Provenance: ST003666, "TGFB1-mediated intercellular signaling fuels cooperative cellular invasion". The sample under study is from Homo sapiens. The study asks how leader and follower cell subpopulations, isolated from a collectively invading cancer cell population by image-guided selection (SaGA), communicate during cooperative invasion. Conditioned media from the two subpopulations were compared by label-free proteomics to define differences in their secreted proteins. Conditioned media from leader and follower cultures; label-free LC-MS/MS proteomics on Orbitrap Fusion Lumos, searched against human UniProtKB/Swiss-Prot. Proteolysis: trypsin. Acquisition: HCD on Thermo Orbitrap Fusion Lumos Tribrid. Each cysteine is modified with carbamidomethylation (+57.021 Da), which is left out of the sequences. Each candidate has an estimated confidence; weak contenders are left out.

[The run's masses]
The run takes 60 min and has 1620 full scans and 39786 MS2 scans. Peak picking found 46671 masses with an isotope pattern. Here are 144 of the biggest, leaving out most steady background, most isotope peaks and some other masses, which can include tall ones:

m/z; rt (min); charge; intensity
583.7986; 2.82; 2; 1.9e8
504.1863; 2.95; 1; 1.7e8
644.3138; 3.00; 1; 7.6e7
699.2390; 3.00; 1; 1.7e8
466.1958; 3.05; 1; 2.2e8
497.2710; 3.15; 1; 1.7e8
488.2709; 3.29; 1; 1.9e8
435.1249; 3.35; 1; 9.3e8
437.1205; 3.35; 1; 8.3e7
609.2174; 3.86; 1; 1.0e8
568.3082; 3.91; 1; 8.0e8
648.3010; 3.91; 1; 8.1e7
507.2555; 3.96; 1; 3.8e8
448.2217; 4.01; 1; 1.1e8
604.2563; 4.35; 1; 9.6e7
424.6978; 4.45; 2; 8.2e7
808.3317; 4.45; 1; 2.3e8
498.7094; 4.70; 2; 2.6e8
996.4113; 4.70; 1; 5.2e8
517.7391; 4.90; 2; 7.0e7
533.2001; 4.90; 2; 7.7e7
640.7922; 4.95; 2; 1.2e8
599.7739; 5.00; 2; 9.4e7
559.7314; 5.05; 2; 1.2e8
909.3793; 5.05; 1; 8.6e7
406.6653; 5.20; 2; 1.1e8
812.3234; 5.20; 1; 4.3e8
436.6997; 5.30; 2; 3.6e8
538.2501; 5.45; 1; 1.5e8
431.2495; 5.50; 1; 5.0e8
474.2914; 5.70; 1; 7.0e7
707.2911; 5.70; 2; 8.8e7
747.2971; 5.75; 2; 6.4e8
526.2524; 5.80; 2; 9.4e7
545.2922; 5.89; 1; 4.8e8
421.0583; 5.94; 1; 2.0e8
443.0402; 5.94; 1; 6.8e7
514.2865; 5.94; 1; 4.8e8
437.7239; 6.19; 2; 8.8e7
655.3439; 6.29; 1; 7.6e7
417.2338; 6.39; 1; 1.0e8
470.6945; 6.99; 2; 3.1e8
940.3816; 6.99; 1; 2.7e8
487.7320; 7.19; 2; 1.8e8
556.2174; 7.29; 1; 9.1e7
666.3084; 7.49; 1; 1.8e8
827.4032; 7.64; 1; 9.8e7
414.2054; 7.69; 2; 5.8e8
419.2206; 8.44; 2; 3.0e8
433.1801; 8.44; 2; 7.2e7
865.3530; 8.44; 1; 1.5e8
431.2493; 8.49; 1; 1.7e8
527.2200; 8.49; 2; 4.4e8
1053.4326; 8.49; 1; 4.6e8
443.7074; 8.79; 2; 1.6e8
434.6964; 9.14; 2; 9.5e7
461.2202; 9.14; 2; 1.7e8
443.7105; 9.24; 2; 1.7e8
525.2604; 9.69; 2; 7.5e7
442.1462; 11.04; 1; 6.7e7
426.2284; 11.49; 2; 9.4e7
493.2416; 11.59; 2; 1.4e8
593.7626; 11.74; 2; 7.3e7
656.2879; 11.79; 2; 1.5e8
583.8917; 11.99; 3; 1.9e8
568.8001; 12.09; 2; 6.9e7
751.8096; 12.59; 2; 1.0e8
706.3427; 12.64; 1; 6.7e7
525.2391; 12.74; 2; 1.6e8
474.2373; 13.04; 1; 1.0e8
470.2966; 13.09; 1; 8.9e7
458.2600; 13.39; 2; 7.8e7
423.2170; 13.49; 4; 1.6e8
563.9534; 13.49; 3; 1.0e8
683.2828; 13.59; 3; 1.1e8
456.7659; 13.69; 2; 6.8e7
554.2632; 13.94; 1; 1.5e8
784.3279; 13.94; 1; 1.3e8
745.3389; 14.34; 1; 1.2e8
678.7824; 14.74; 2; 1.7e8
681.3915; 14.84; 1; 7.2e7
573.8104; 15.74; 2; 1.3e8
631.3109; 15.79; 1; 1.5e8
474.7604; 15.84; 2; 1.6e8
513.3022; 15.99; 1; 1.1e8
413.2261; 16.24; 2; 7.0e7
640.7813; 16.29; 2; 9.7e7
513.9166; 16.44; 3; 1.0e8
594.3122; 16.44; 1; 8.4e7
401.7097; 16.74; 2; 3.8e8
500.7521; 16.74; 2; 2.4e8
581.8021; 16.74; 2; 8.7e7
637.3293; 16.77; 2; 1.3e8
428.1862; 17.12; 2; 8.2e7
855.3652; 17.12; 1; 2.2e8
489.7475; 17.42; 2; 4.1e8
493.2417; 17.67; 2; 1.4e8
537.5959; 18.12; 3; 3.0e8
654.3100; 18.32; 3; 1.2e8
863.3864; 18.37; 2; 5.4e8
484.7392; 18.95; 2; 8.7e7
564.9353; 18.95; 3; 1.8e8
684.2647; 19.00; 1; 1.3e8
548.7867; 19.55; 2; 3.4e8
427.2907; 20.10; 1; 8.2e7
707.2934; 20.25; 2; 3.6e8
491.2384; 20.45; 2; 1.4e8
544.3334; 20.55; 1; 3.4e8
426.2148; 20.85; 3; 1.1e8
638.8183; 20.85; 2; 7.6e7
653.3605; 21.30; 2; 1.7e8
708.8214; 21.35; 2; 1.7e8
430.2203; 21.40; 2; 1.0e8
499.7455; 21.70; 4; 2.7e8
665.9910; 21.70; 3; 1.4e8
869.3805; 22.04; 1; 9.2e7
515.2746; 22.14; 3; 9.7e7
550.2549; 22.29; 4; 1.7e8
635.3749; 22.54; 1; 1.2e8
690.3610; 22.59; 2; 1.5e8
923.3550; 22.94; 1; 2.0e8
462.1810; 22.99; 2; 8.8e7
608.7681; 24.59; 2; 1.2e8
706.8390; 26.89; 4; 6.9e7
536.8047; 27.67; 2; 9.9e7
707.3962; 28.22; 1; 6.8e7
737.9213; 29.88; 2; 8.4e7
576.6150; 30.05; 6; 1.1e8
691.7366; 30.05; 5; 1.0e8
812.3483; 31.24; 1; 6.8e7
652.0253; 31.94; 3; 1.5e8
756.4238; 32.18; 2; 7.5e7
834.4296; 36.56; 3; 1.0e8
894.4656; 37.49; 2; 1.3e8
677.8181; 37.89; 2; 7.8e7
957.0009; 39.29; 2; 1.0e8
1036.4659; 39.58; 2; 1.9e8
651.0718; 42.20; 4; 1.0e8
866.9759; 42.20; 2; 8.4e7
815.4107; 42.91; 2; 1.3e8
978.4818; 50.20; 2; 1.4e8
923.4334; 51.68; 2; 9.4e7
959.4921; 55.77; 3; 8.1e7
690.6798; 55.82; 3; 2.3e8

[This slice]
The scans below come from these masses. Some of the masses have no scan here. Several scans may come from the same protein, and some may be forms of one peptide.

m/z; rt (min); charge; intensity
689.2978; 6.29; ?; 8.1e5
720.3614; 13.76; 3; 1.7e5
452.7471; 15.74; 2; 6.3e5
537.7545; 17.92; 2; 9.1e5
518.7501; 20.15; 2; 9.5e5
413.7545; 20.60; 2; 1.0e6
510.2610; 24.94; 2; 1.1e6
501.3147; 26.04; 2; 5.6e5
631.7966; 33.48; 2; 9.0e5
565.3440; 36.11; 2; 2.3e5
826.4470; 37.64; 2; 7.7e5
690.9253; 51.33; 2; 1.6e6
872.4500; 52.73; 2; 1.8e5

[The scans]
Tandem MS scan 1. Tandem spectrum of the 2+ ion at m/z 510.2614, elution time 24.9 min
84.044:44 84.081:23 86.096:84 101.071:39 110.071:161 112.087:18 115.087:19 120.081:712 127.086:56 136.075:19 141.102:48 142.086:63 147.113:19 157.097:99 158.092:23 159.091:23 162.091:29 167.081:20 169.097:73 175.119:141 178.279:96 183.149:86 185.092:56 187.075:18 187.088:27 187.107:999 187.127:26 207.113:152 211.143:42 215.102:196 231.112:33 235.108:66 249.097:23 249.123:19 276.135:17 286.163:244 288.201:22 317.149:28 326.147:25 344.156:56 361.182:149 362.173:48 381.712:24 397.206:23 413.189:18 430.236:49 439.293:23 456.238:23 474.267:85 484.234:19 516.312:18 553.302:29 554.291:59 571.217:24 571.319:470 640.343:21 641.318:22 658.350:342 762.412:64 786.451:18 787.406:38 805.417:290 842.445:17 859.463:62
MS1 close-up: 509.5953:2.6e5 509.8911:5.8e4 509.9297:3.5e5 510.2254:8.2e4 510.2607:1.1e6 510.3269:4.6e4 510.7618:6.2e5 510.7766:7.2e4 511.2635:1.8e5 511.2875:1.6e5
Candidate: DVFSPIGER
Estimated confidence: 99%
Source protein: Puromycin-sensitive aminopeptidase (NPEPPS, P55786)
Peaks accounted for:
84.044 44 imm. E-H2O
84.081 23 ?
86.096 84 imm. L/I
101.071 39 ?
110.071 161 ?
112.087 18 imm. R-NH3
115.087 19 ?
120.081 712 imm. F
127.086 56 ?
136.075 19 ?
141.102 48 ?
142.086 63 ?
147.113 19 ?
157.097 99 internal-SP-CO
158.092 23 y1-NH3
159.091 23 ?
162.091 29 ?
167.081 20 internal-SP-H2O
169.097 73 ?
175.119 141 y1
178.279 96 ?
183.149 86 internal-PI-CO
185.092 56 internal-SP
187.075 18 ?
187.088 27 ?
187.107 999 a2
187.127 26 ?
207.113 152 internal-FS-CO
211.143 42 internal-PI
215.102 196 b2
231.112 33 ?
235.108 66 internal-FS
249.097 23 ?
249.123 19 ?
276.135 17 ?
286.163 244 y5^2
288.201 22 ?
317.149 28 ?
326.147 25 ?
344.156 56 b3-H2O
361.182 149 y3
362.173 48 b3
381.712 24 ?
397.206 23 internal-PIGE
413.189 18 ?
430.236 49 ?
439.293 23 ?
456.238 23 ?
474.267 85 y4
484.234 19 ?
516.312 18 ?
553.302 29 y5-H2O
554.291 59 y5-NH3
571.217 24 ?
571.319 470 y5
640.343 21 y6-H2O
641.318 22 ?
658.350 342 y6
762.412 64 ?
786.451 18 ?
787.406 38 y7-H2O
805.417 290 y7
842.445 17 ?
859.463 62 ?

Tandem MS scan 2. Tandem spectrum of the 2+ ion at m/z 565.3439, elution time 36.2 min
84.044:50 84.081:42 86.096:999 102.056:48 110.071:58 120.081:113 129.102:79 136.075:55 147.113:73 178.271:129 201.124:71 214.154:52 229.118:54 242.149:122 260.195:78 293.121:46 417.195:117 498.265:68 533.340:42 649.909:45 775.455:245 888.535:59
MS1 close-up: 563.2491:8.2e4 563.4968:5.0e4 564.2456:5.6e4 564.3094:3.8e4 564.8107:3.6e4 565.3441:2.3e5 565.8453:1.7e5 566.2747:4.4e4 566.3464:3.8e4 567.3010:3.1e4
Candidate: AGIISTVEVLK
Estimated confidence: 90%
Source protein: Puromycin-sensitive aminopeptidase (NPEPPS, P55786)
Peaks accounted for:
84.044 50 imm. E-H2O
84.081 42 imm. K-NH3
86.096 999 imm. L/I
102.056 48 imm. E
110.071 58 ?
120.081 113 ?
129.102 79 y1-H2O
136.075 55 ?
147.113 73 y1
178.271 129 ?
201.124 71 internal-IS
214.154 52 a3
229.118 54 internal-VE
242.149 122 b3
260.195 78 y2
293.121 46 ?
417.195 117 internal-STVE
498.265 68 ?
533.340 42 ?
649.909 45 ?
775.455 245 y7
888.535 59 y8

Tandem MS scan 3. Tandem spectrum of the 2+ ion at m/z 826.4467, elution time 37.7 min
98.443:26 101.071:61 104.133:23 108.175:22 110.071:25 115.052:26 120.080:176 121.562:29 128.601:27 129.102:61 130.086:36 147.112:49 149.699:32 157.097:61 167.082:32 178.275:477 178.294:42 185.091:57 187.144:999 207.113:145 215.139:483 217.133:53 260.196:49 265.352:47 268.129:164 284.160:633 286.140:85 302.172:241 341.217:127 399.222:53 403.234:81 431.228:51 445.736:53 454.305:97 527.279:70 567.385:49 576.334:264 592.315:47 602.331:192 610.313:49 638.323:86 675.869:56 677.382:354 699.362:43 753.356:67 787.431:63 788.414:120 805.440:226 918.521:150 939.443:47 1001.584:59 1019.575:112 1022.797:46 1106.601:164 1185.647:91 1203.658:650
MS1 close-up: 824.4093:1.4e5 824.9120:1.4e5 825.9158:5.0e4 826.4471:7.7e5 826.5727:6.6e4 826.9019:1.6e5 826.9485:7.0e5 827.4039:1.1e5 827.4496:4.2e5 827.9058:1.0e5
Candidate: TLSFPSTLQTGTGTLK
Estimated confidence: 99%
Source protein: Puromycin-sensitive aminopeptidase (NPEPPS, P55786) (or a close relative)
Peaks accounted for:
98.443 26 ?
101.071 61 imm. Q
104.133 23 ?
108.175 22 ?
110.071 25 ?
115.052 26 ?
120.080 176 imm. F
121.562 29 ?
128.601 27 ?
129.102 61 y1-H2O
130.086 36 y1-NH3
147.112 49 y1
149.699 32 ?
157.097 61 internal-PS-CO
167.082 32 internal-PS-H2O
178.275 477 ?
178.294 42 ?
185.091 57 internal-PS
187.144 999 a2
207.113 145 ?
215.139 483 b2
217.133 53 ?
260.196 49 y2
265.352 47 ?
268.129 164 internal-PST-H2O
284.160 633 b3-H2O
286.140 85 internal-PST
302.172 241 b3
341.217 127 ?
399.222 53 internal-PSTL
403.234 81 ?
431.228 51 b4-H2O
445.736 53 ?
454.305 97 ?
527.279 70 internal-PSTLQ
567.385 49 ?
576.334 264 y6
592.315 47 ?
602.331 192 y12^2
610.313 49 ?
638.323 86 ?
675.869 56 y13^2
677.382 354 y7
699.362 43 ?
753.356 67 ?
787.431 63 y8-H2O
788.414 120 y8-NH3
805.440 226 y8
918.521 150 y9
939.443 47 ?
1001.584 59 ?
1019.575 112 y10
1022.797 46 ?
1106.601 164 y11
1185.647 91 y12-H2O
1203.658 650 y12

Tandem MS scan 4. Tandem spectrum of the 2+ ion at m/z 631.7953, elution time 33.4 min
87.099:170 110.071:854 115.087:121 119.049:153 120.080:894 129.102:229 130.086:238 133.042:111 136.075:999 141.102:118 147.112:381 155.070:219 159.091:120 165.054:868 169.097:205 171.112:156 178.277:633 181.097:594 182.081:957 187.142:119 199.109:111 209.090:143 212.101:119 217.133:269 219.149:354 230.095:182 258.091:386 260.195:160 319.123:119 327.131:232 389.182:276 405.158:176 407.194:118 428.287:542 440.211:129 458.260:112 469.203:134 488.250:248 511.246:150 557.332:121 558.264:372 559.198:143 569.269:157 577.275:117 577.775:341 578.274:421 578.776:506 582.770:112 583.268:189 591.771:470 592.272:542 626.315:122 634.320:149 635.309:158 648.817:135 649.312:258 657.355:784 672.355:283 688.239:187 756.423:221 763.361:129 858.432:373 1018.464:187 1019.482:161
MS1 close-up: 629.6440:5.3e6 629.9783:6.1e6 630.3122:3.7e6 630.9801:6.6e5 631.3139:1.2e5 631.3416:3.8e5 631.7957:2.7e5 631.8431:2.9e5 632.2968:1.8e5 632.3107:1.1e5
Candidate: FPCWDEPAIK
Estimated confidence: 99%
Source protein: Puromycin-sensitive aminopeptidase (NPEPPS, P55786)
Peaks accounted for:
87.099 170 ?
110.071 854 ?
115.087 121 ?
119.049 153 ?
120.080 894 imm. F
129.102 229 y1-H2O
130.086 238 y1-NH3
133.042 111 imm. C(cam)
136.075 999 ?
141.102 118 ?
147.112 381 y1
155.070 219 ?
159.091 120 imm. W
165.054 868 ?
169.097 205 ?
171.112 156 ?
178.277 633 ?
181.097 594 ?
182.081 957 ?
187.142 119 ?
199.109 111 ?
209.090 143 ?
212.101 119 ?
217.133 269 a2
219.149 354 ?
230.095 182 ?
258.091 386 ?
260.195 160 y2
319.123 119 ?
327.131 232 ?
389.182 276 ?
405.158 176 b3
407.194 118 ?
428.287 542 y4
440.211 129 ?
458.260 112 ?
469.203 134 ?
488.250 248 ?
511.246 150 ?
557.332 121 y5
558.264 372 y9^2
559.198 143 internal-PCWD
569.269 157 ?
577.275 117 ?
577.775 341 ?
578.274 421 ?
578.776 506 ?
582.770 112 ?
583.268 189 ?
591.771 470 ?
592.272 542 ?
626.315 122 ?
634.320 149 ?
635.309 158 ?
648.817 135 ?
649.312 258 ?
657.355 784 ?
672.355 283 y6
688.239 187 internal-PCWDE
756.423 221 ?
763.361 129 ?
858.432 373 y7
1018.464 187 y8
1019.482 161 ?

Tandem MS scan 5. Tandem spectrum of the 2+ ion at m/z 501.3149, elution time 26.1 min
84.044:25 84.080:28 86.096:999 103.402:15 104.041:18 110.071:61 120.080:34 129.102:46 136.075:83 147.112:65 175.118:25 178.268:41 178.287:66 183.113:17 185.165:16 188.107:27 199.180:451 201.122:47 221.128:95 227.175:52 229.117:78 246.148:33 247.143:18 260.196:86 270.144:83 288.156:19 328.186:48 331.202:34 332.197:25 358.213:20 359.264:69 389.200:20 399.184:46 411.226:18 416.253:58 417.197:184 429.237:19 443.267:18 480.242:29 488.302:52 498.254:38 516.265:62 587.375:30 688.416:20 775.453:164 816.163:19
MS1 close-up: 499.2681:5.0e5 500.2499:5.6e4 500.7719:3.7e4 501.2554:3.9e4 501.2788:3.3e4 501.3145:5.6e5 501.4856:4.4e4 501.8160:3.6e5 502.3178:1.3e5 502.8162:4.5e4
Relative to scan 2, this peptide measures about 128.06 Da lighter. The peaks in common include that scan's y1, y2 and y7.
Candidate: IISTVEVLK
Estimated confidence: 99%
Source protein: Puromycin-sensitive aminopeptidase (NPEPPS, P55786)
Peaks accounted for:
84.044 25 imm. E-H2O
84.080 28 imm. K-NH3
86.096 999 imm. L/I
103.402 15 ?
104.041 18 ?
110.071 61 ?
120.080 34 ?
129.102 46 y1-H2O
136.075 83 ?
147.112 65 y1
175.118 25 ?
178.268 41 ?
178.287 66 ?
183.113 17 internal-IS-H2O
185.165 16 ?
188.107 27 ?
199.180 451 a2
201.122 47 internal-IS
221.128 95 ?
227.175 52 b2
229.117 78 internal-VE
246.148 33 ?
247.143 18 ?
260.196 86 y2
270.144 83 internal-STV-H2O
288.156 19 internal-STV
328.186 48 internal-VEV
331.202 34 ?
332.197 25 ?
358.213 20 ?
359.264 69 y3
389.200 20 ?
399.184 46 ?
411.226 18 ?
416.253 58 ?
417.197 184 internal-STVE
429.237 19 ?
443.267 18 ?
480.242 29 ?
488.302 52 y4
498.254 38 ?
516.265 62 ?
587.375 30 y5
688.416 20 y6
775.453 164 y7
816.163 19 ?

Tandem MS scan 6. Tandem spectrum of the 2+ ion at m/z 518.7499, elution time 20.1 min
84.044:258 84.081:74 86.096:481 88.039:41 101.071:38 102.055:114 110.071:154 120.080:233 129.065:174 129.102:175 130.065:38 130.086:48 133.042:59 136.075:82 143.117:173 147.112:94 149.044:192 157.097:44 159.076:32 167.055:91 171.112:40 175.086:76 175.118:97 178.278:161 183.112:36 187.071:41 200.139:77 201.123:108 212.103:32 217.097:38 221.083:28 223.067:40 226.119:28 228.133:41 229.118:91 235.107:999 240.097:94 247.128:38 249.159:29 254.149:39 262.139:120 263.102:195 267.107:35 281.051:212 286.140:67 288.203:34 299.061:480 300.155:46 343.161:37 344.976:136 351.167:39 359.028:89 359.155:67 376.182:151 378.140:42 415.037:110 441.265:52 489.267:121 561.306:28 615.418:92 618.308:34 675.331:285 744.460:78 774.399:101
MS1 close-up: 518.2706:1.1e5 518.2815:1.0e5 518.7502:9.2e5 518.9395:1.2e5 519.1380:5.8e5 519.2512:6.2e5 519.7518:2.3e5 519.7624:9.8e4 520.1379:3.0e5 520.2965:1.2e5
Candidate: DFVGELNDK
Estimated confidence: 99%
Source protein: Puromycin-sensitive aminopeptidase (NPEPPS, P55786) (or a close relative)
Peaks accounted for:
84.044 258 imm. E-H2O
84.081 74 imm. K-NH3
86.096 481 imm. L/I
88.039 41 a1
101.071 38 ?
102.055 114 imm. E
110.071 154 ?
120.080 233 imm. F
129.065 174 ?
129.102 175 y1-H2O
130.065 38 ?
130.086 48 y1-NH3
133.042 59 ?
136.075 82 ?
143.117 173 ?
147.112 94 y1
149.044 192 ?
157.097 44 internal-VG
159.076 32 internal-GE-CO
167.055 91 ?
171.112 40 ?
175.086 76 ?
175.118 97 ?
178.278 161 ?
183.112 36 ?
187.071 41 internal-GE
200.139 77 internal-LN-CO
201.123 108 ?
212.103 32 ?
217.097 38 ?
221.083 28 ?
223.067 40 ?
226.119 28 ?
228.133 41 internal-LN
229.118 91 ?
235.107 999 a2
240.097 94 ?
247.128 38 ?
249.159 29 ?
254.149 39 ?
262.139 120 y2
263.102 195 b2
267.107 35 ?
281.051 212 ?
286.140 67 internal-VGE
288.203 34 ?
299.061 480 ?
300.155 46 internal-GEL
343.161 37 internal-LND
344.976 136 ?
351.167 39 ?
359.028 89 ?
359.155 67 y3-NH3
376.182 151 y3
378.140 42 ?
415.037 110 ?
441.265 52 ?
489.267 121 y4
561.306 28 ?
615.418 92 ?
618.308 34 y5
675.331 285 y6
744.460 78 ?
774.399 101 y7

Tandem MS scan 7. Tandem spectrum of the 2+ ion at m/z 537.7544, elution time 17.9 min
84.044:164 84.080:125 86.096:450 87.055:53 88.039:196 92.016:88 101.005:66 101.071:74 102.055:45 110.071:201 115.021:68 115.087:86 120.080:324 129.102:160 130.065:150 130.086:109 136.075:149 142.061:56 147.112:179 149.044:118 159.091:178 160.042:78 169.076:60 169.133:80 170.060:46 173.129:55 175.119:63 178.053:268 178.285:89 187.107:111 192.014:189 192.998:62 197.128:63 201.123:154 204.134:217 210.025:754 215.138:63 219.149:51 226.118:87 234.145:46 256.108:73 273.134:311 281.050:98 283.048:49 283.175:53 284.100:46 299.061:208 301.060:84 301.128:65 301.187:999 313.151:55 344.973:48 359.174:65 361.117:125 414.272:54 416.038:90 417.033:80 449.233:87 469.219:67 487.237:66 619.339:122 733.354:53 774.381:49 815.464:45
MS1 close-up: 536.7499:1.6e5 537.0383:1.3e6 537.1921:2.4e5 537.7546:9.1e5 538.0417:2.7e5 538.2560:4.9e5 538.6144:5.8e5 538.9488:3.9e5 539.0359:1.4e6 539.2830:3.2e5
Candidate: NWECAIPGK
Estimated confidence: 99%
Source protein: SUMO-conjugating enzyme UBC9 (UBE2I, P63279)
Peaks accounted for:
84.044 164 imm. E-H2O
84.080 125 imm. K-NH3
86.096 450 imm. L/I
87.055 53 a1
88.039 196 ?
92.016 88 ?
101.005 66 ?
101.071 74 ?
102.055 45 imm. E
110.071 201 ?
115.021 68 ?
115.087 86 ?
120.080 324 ?
129.102 160 y1-H2O
130.065 150 ?
130.086 109 y1-NH3
136.075 149 ?
142.061 56 ?
147.112 179 y1
149.044 118 ?
159.091 178 imm. W
160.042 78 ?
169.076 60 ?
169.133 80 ?
170.060 46 ?
173.129 55 ?
175.119 63 ?
178.053 268 ?
178.285 89 ?
187.107 111 y2-NH3
192.014 189 ?
192.998 62 ?
197.128 63 ?
201.123 154 ?
204.134 217 y2
210.025 754 ?
215.138 63 ?
219.149 51 ?
226.118 87 ?
234.145 46 ?
256.108 73 ?
273.134 311 a2
281.050 98 ?
283.048 49 ?
283.175 53 y3-H2O
284.100 46 b2-NH3
299.061 208 ?
301.060 84 ?
301.128 65 b2
301.187 999 y3
313.151 55 ?
344.973 48 ?
359.174 65 ?
361.117 125 internal-ECA
414.272 54 y4
416.038 90 ?
417.033 80 ?
449.233 87 ?
469.219 67 ?
487.237 66 ?
619.339 122 ?
733.354 53 ?
774.381 49 y7
815.464 45 ?

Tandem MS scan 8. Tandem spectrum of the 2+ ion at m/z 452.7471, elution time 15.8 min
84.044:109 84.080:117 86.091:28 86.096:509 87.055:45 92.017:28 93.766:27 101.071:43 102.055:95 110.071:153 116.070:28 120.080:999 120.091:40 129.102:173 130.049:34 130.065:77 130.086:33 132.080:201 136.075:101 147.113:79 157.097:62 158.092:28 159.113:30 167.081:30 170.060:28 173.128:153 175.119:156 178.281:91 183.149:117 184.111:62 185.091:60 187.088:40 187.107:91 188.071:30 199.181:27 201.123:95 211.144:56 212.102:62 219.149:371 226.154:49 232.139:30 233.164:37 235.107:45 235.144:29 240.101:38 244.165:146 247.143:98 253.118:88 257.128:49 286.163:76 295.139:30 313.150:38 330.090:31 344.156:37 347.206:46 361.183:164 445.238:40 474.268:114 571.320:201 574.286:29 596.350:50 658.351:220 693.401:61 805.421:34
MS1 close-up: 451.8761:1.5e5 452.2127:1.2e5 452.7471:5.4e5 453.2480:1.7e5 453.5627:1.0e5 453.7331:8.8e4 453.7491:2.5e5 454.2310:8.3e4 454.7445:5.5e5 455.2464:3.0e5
Compared with scan 1, the neutral mass is about 115.03 Da lighter. Shared peaks include that scan's y1, y3, y4, y5, y5^2, y6 and y7. Moved by the same mass: that scan's b3 to 247.143 (b2 here).
Candidate: VFSPIGER
Estimated confidence: 99%
Source protein: Puromycin-sensitive aminopeptidase (NPEPPS, P55786)
Peaks accounted for:
84.044 109 imm. E-H2O
84.080 117 ?
86.091 28 ?
86.096 509 imm. L/I
87.055 45 ?
92.017 28 ?
93.766 27 ?
101.071 43 ?
102.055 95 imm. E
110.071 153 ?
116.070 28 ?
120.080 999 imm. F
120.091 40 ?
129.102 173 ?
130.049 34 ?
130.065 77 ?
130.086 33 ?
132.080 201 ?
136.075 101 ?
147.113 79 ?
157.097 62 internal-SP-CO
158.092 28 y1-NH3
159.113 30 ?
167.081 30 internal-SP-H2O
170.060 28 ?
173.128 153 ?
175.119 156 y1
178.281 91 ?
183.149 117 internal-PI-CO
184.111 62 ?
185.091 60 internal-SP
187.088 40 ?
187.107 91 ?
188.071 30 ?
199.181 27 ?
201.123 95 ?
211.144 56 internal-PI
212.102 62 ?
219.149 371 a2
226.154 49 ?
232.139 30 ?
233.164 37 ?
235.107 45 internal-FS
235.144 29 ?
240.101 38 ?
244.165 146 ?
247.143 98 b2
253.118 88 ?
257.128 49 ?
286.163 76 y5^2
295.139 30 ?
313.150 38 ?
330.090 31 ?
344.156 37 y3-NH3
347.206 46 ?
361.183 164 y3
445.238 40 ?
474.268 114 y4
571.320 201 y5
574.286 29 ?
596.350 50 ?
658.351 220 y6
693.401 61 ?
805.421 34 y7

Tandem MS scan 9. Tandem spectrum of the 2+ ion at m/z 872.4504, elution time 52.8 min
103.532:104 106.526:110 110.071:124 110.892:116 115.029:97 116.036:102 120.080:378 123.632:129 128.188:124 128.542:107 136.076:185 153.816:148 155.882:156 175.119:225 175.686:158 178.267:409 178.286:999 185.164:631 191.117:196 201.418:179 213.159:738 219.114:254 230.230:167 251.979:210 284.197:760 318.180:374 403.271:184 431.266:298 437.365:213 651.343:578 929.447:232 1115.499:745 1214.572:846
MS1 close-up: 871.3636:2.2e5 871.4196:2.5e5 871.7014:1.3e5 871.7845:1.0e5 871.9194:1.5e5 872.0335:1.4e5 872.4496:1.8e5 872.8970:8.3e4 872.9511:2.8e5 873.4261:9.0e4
Candidate: LVAFVVGEYDFVETR
Estimated confidence: 99%
Source protein: Puromycin-sensitive aminopeptidase (NPEPPS, P55786) (or a close relative)
Peaks accounted for:
103.532 104 ?
106.526 110 ?
110.071 124 ?
110.892 116 ?
115.029 97 ?
116.036 102 ?
120.080 378 imm. F
123.632 129 ?
128.188 124 ?
128.542 107 ?
136.076 185 imm. Y
153.816 148 ?
155.882 156 ?
175.119 225 y1
175.686 158 ?
178.267 409 ?
178.286 999 ?
185.164 631 a2
191.117 196 internal-AF-CO
201.418 179 ?
213.159 738 b2
219.114 254 internal-AF
230.230 167 ?
251.979 210 ?
284.197 760 b3
318.180 374 internal-VAF
403.271 184 a4
431.266 298 b4
437.365 213 ?
651.343 578 y5
929.447 232 y7
1115.499 745 y9
1214.572 846 y10

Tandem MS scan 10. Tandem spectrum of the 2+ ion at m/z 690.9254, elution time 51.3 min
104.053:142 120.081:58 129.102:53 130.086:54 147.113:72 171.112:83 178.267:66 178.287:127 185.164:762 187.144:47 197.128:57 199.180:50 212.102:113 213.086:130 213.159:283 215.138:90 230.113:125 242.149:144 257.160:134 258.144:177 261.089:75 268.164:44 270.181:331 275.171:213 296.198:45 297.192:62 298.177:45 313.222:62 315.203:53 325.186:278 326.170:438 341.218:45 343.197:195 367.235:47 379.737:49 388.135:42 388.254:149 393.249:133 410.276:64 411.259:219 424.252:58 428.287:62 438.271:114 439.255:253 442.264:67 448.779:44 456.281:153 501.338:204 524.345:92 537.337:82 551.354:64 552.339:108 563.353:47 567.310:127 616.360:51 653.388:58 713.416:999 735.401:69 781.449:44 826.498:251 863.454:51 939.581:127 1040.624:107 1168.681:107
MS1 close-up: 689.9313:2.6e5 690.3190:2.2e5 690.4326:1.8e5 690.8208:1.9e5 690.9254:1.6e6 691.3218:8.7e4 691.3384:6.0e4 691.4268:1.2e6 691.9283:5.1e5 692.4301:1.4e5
Candidate: VLGATLLPDLIQK
Estimated confidence: 99%
Source protein: Puromycin-sensitive aminopeptidase (NPEPPS, P55786)
Peaks accounted for:
104.053 142 ?
120.081 58 ?
129.102 53 y1-H2O
130.086 54 y1-NH3
147.113 72 y1
171.112 83 internal-LG
178.267 66 ?
178.287 127 ?
185.164 762 a2
187.144 47 internal-TL-CO
197.128 57 internal-TL-H2O
199.180 50 ?
212.102 113 internal-GAT-H2O
213.086 130 internal-PD
213.159 283 b2
215.138 90 internal-TL
230.113 125 internal-GAT
242.149 144 internal-IQ
257.160 134 y2-H2O
258.144 177 y2-NH3
261.089 75 ?
268.164 44 ?
270.181 331 b3
275.171 213 y2
296.198 45 ?
297.192 62 ?
298.177 45 ?
313.222 62 a4
315.203 53 ?
325.186 278 ?
326.170 438 internal-LPD
341.218 45 b4
343.197 195 internal-LGAT
367.235 47 ?
379.737 49 ?
388.135 42 ?
388.254 149 y3
393.249 133 ?
410.276 64 ?
411.259 219 ?
424.252 58 b5-H2O
428.287 62 ?
438.271 114 ?
439.255 253 internal-LLPD
442.264 67 b5
448.779 44 ?
456.281 153 ?
501.338 204 y4
524.345 92 ?
537.337 82 b6-H2O
551.354 64 ?
552.339 108 ?
563.353 47 ?
567.310 127 internal-PDLIQ
616.360 51 y5
653.388 58 ?
713.416 999 y6
735.401 69 ?
781.449 44 ?
826.498 251 y7
863.454 51 ?
939.581 127 y8
1040.624 107 y9
1168.681 107 y11

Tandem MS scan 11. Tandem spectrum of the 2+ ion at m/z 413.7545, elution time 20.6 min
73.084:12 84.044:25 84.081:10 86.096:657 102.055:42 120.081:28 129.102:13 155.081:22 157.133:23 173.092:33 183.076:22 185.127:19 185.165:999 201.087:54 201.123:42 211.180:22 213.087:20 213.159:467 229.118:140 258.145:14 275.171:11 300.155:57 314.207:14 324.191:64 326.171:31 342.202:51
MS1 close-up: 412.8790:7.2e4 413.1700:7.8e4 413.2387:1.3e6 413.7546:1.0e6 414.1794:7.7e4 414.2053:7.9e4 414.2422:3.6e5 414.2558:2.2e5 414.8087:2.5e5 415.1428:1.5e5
Candidate: no confident match

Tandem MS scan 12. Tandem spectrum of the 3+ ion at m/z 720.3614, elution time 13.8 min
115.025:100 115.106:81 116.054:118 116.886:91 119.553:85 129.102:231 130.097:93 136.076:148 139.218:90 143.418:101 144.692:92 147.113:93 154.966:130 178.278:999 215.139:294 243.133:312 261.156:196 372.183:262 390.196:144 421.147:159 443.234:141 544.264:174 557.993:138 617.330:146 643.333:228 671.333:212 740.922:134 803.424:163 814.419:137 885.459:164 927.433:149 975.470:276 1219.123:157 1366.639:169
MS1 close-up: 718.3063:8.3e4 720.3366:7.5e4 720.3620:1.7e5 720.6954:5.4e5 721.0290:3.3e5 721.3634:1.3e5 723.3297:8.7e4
Candidate: IEPHHTAVLGEGDSVQVENK
Estimated confidence: 90%
Source protein: Pirin (PIR, O00625)
Peaks accounted for:
115.025 100 ?
115.106 81 ?
116.054 118 ?
116.886 91 ?
119.553 85 ?
129.102 231 y1-H2O
130.097 93 ?
136.076 148 ?
139.218 90 ?
143.418 101 ?
144.692 92 ?
147.113 93 y1
154.966 130 ?
178.278 999 ?
215.139 294 a2
243.133 312 b2
261.156 196 y2
372.183 262 y3-H2O
390.196 144 y3
421.147 159 ?
443.234 141 b8^2
544.264 174 internal-PHHTA
557.993 138 ?
617.330 146 y5
643.333 228 internal-PHHTAV
671.333 212 ?
740.922 134 ?
803.424 163 y7
814.419 137 ?
885.459 164 b8
927.433 149 ?
975.470 276 y9
1219.123 157 ?
1366.639 169 ?

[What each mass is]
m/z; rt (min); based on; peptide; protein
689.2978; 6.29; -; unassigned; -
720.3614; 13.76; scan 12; IEPHHTAVLGEGDSVQVENK; PIR
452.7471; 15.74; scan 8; VFSPIGER; NPEPPS
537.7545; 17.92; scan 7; NWECAIPGK; UBE2I
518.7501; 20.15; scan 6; DFVGELNDK; NPEPPS (or a close relative)
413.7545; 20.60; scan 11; unassigned; -
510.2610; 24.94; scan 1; DVFSPIGER; NPEPPS
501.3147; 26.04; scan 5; IISTVEVLK; NPEPPS
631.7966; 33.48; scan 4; FPCWDEPAIK; NPEPPS
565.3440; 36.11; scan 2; AGIISTVEVLK; NPEPPS
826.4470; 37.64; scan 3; TLSFPSTLQTGTGTLK; NPEPPS (or a close relative)
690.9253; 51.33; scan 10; VLGATLLPDLIQK; NPEPPS
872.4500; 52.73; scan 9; LVAFVVGEYDFVETR; NPEPPS (or a close relative)

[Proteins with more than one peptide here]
- Scans 1, 2, 3, 4, 5, 6, 8, 9 and 10: 9 peptides of Puromycin-sensitive aminopeptidase (NPEPPS, P55786). These scans cover residues 130-145, 147-155, 188-197, 245-259, 628-638, 681-689 and 782-794 of its 919 residues. 3 of the peptides could also come from a close relative.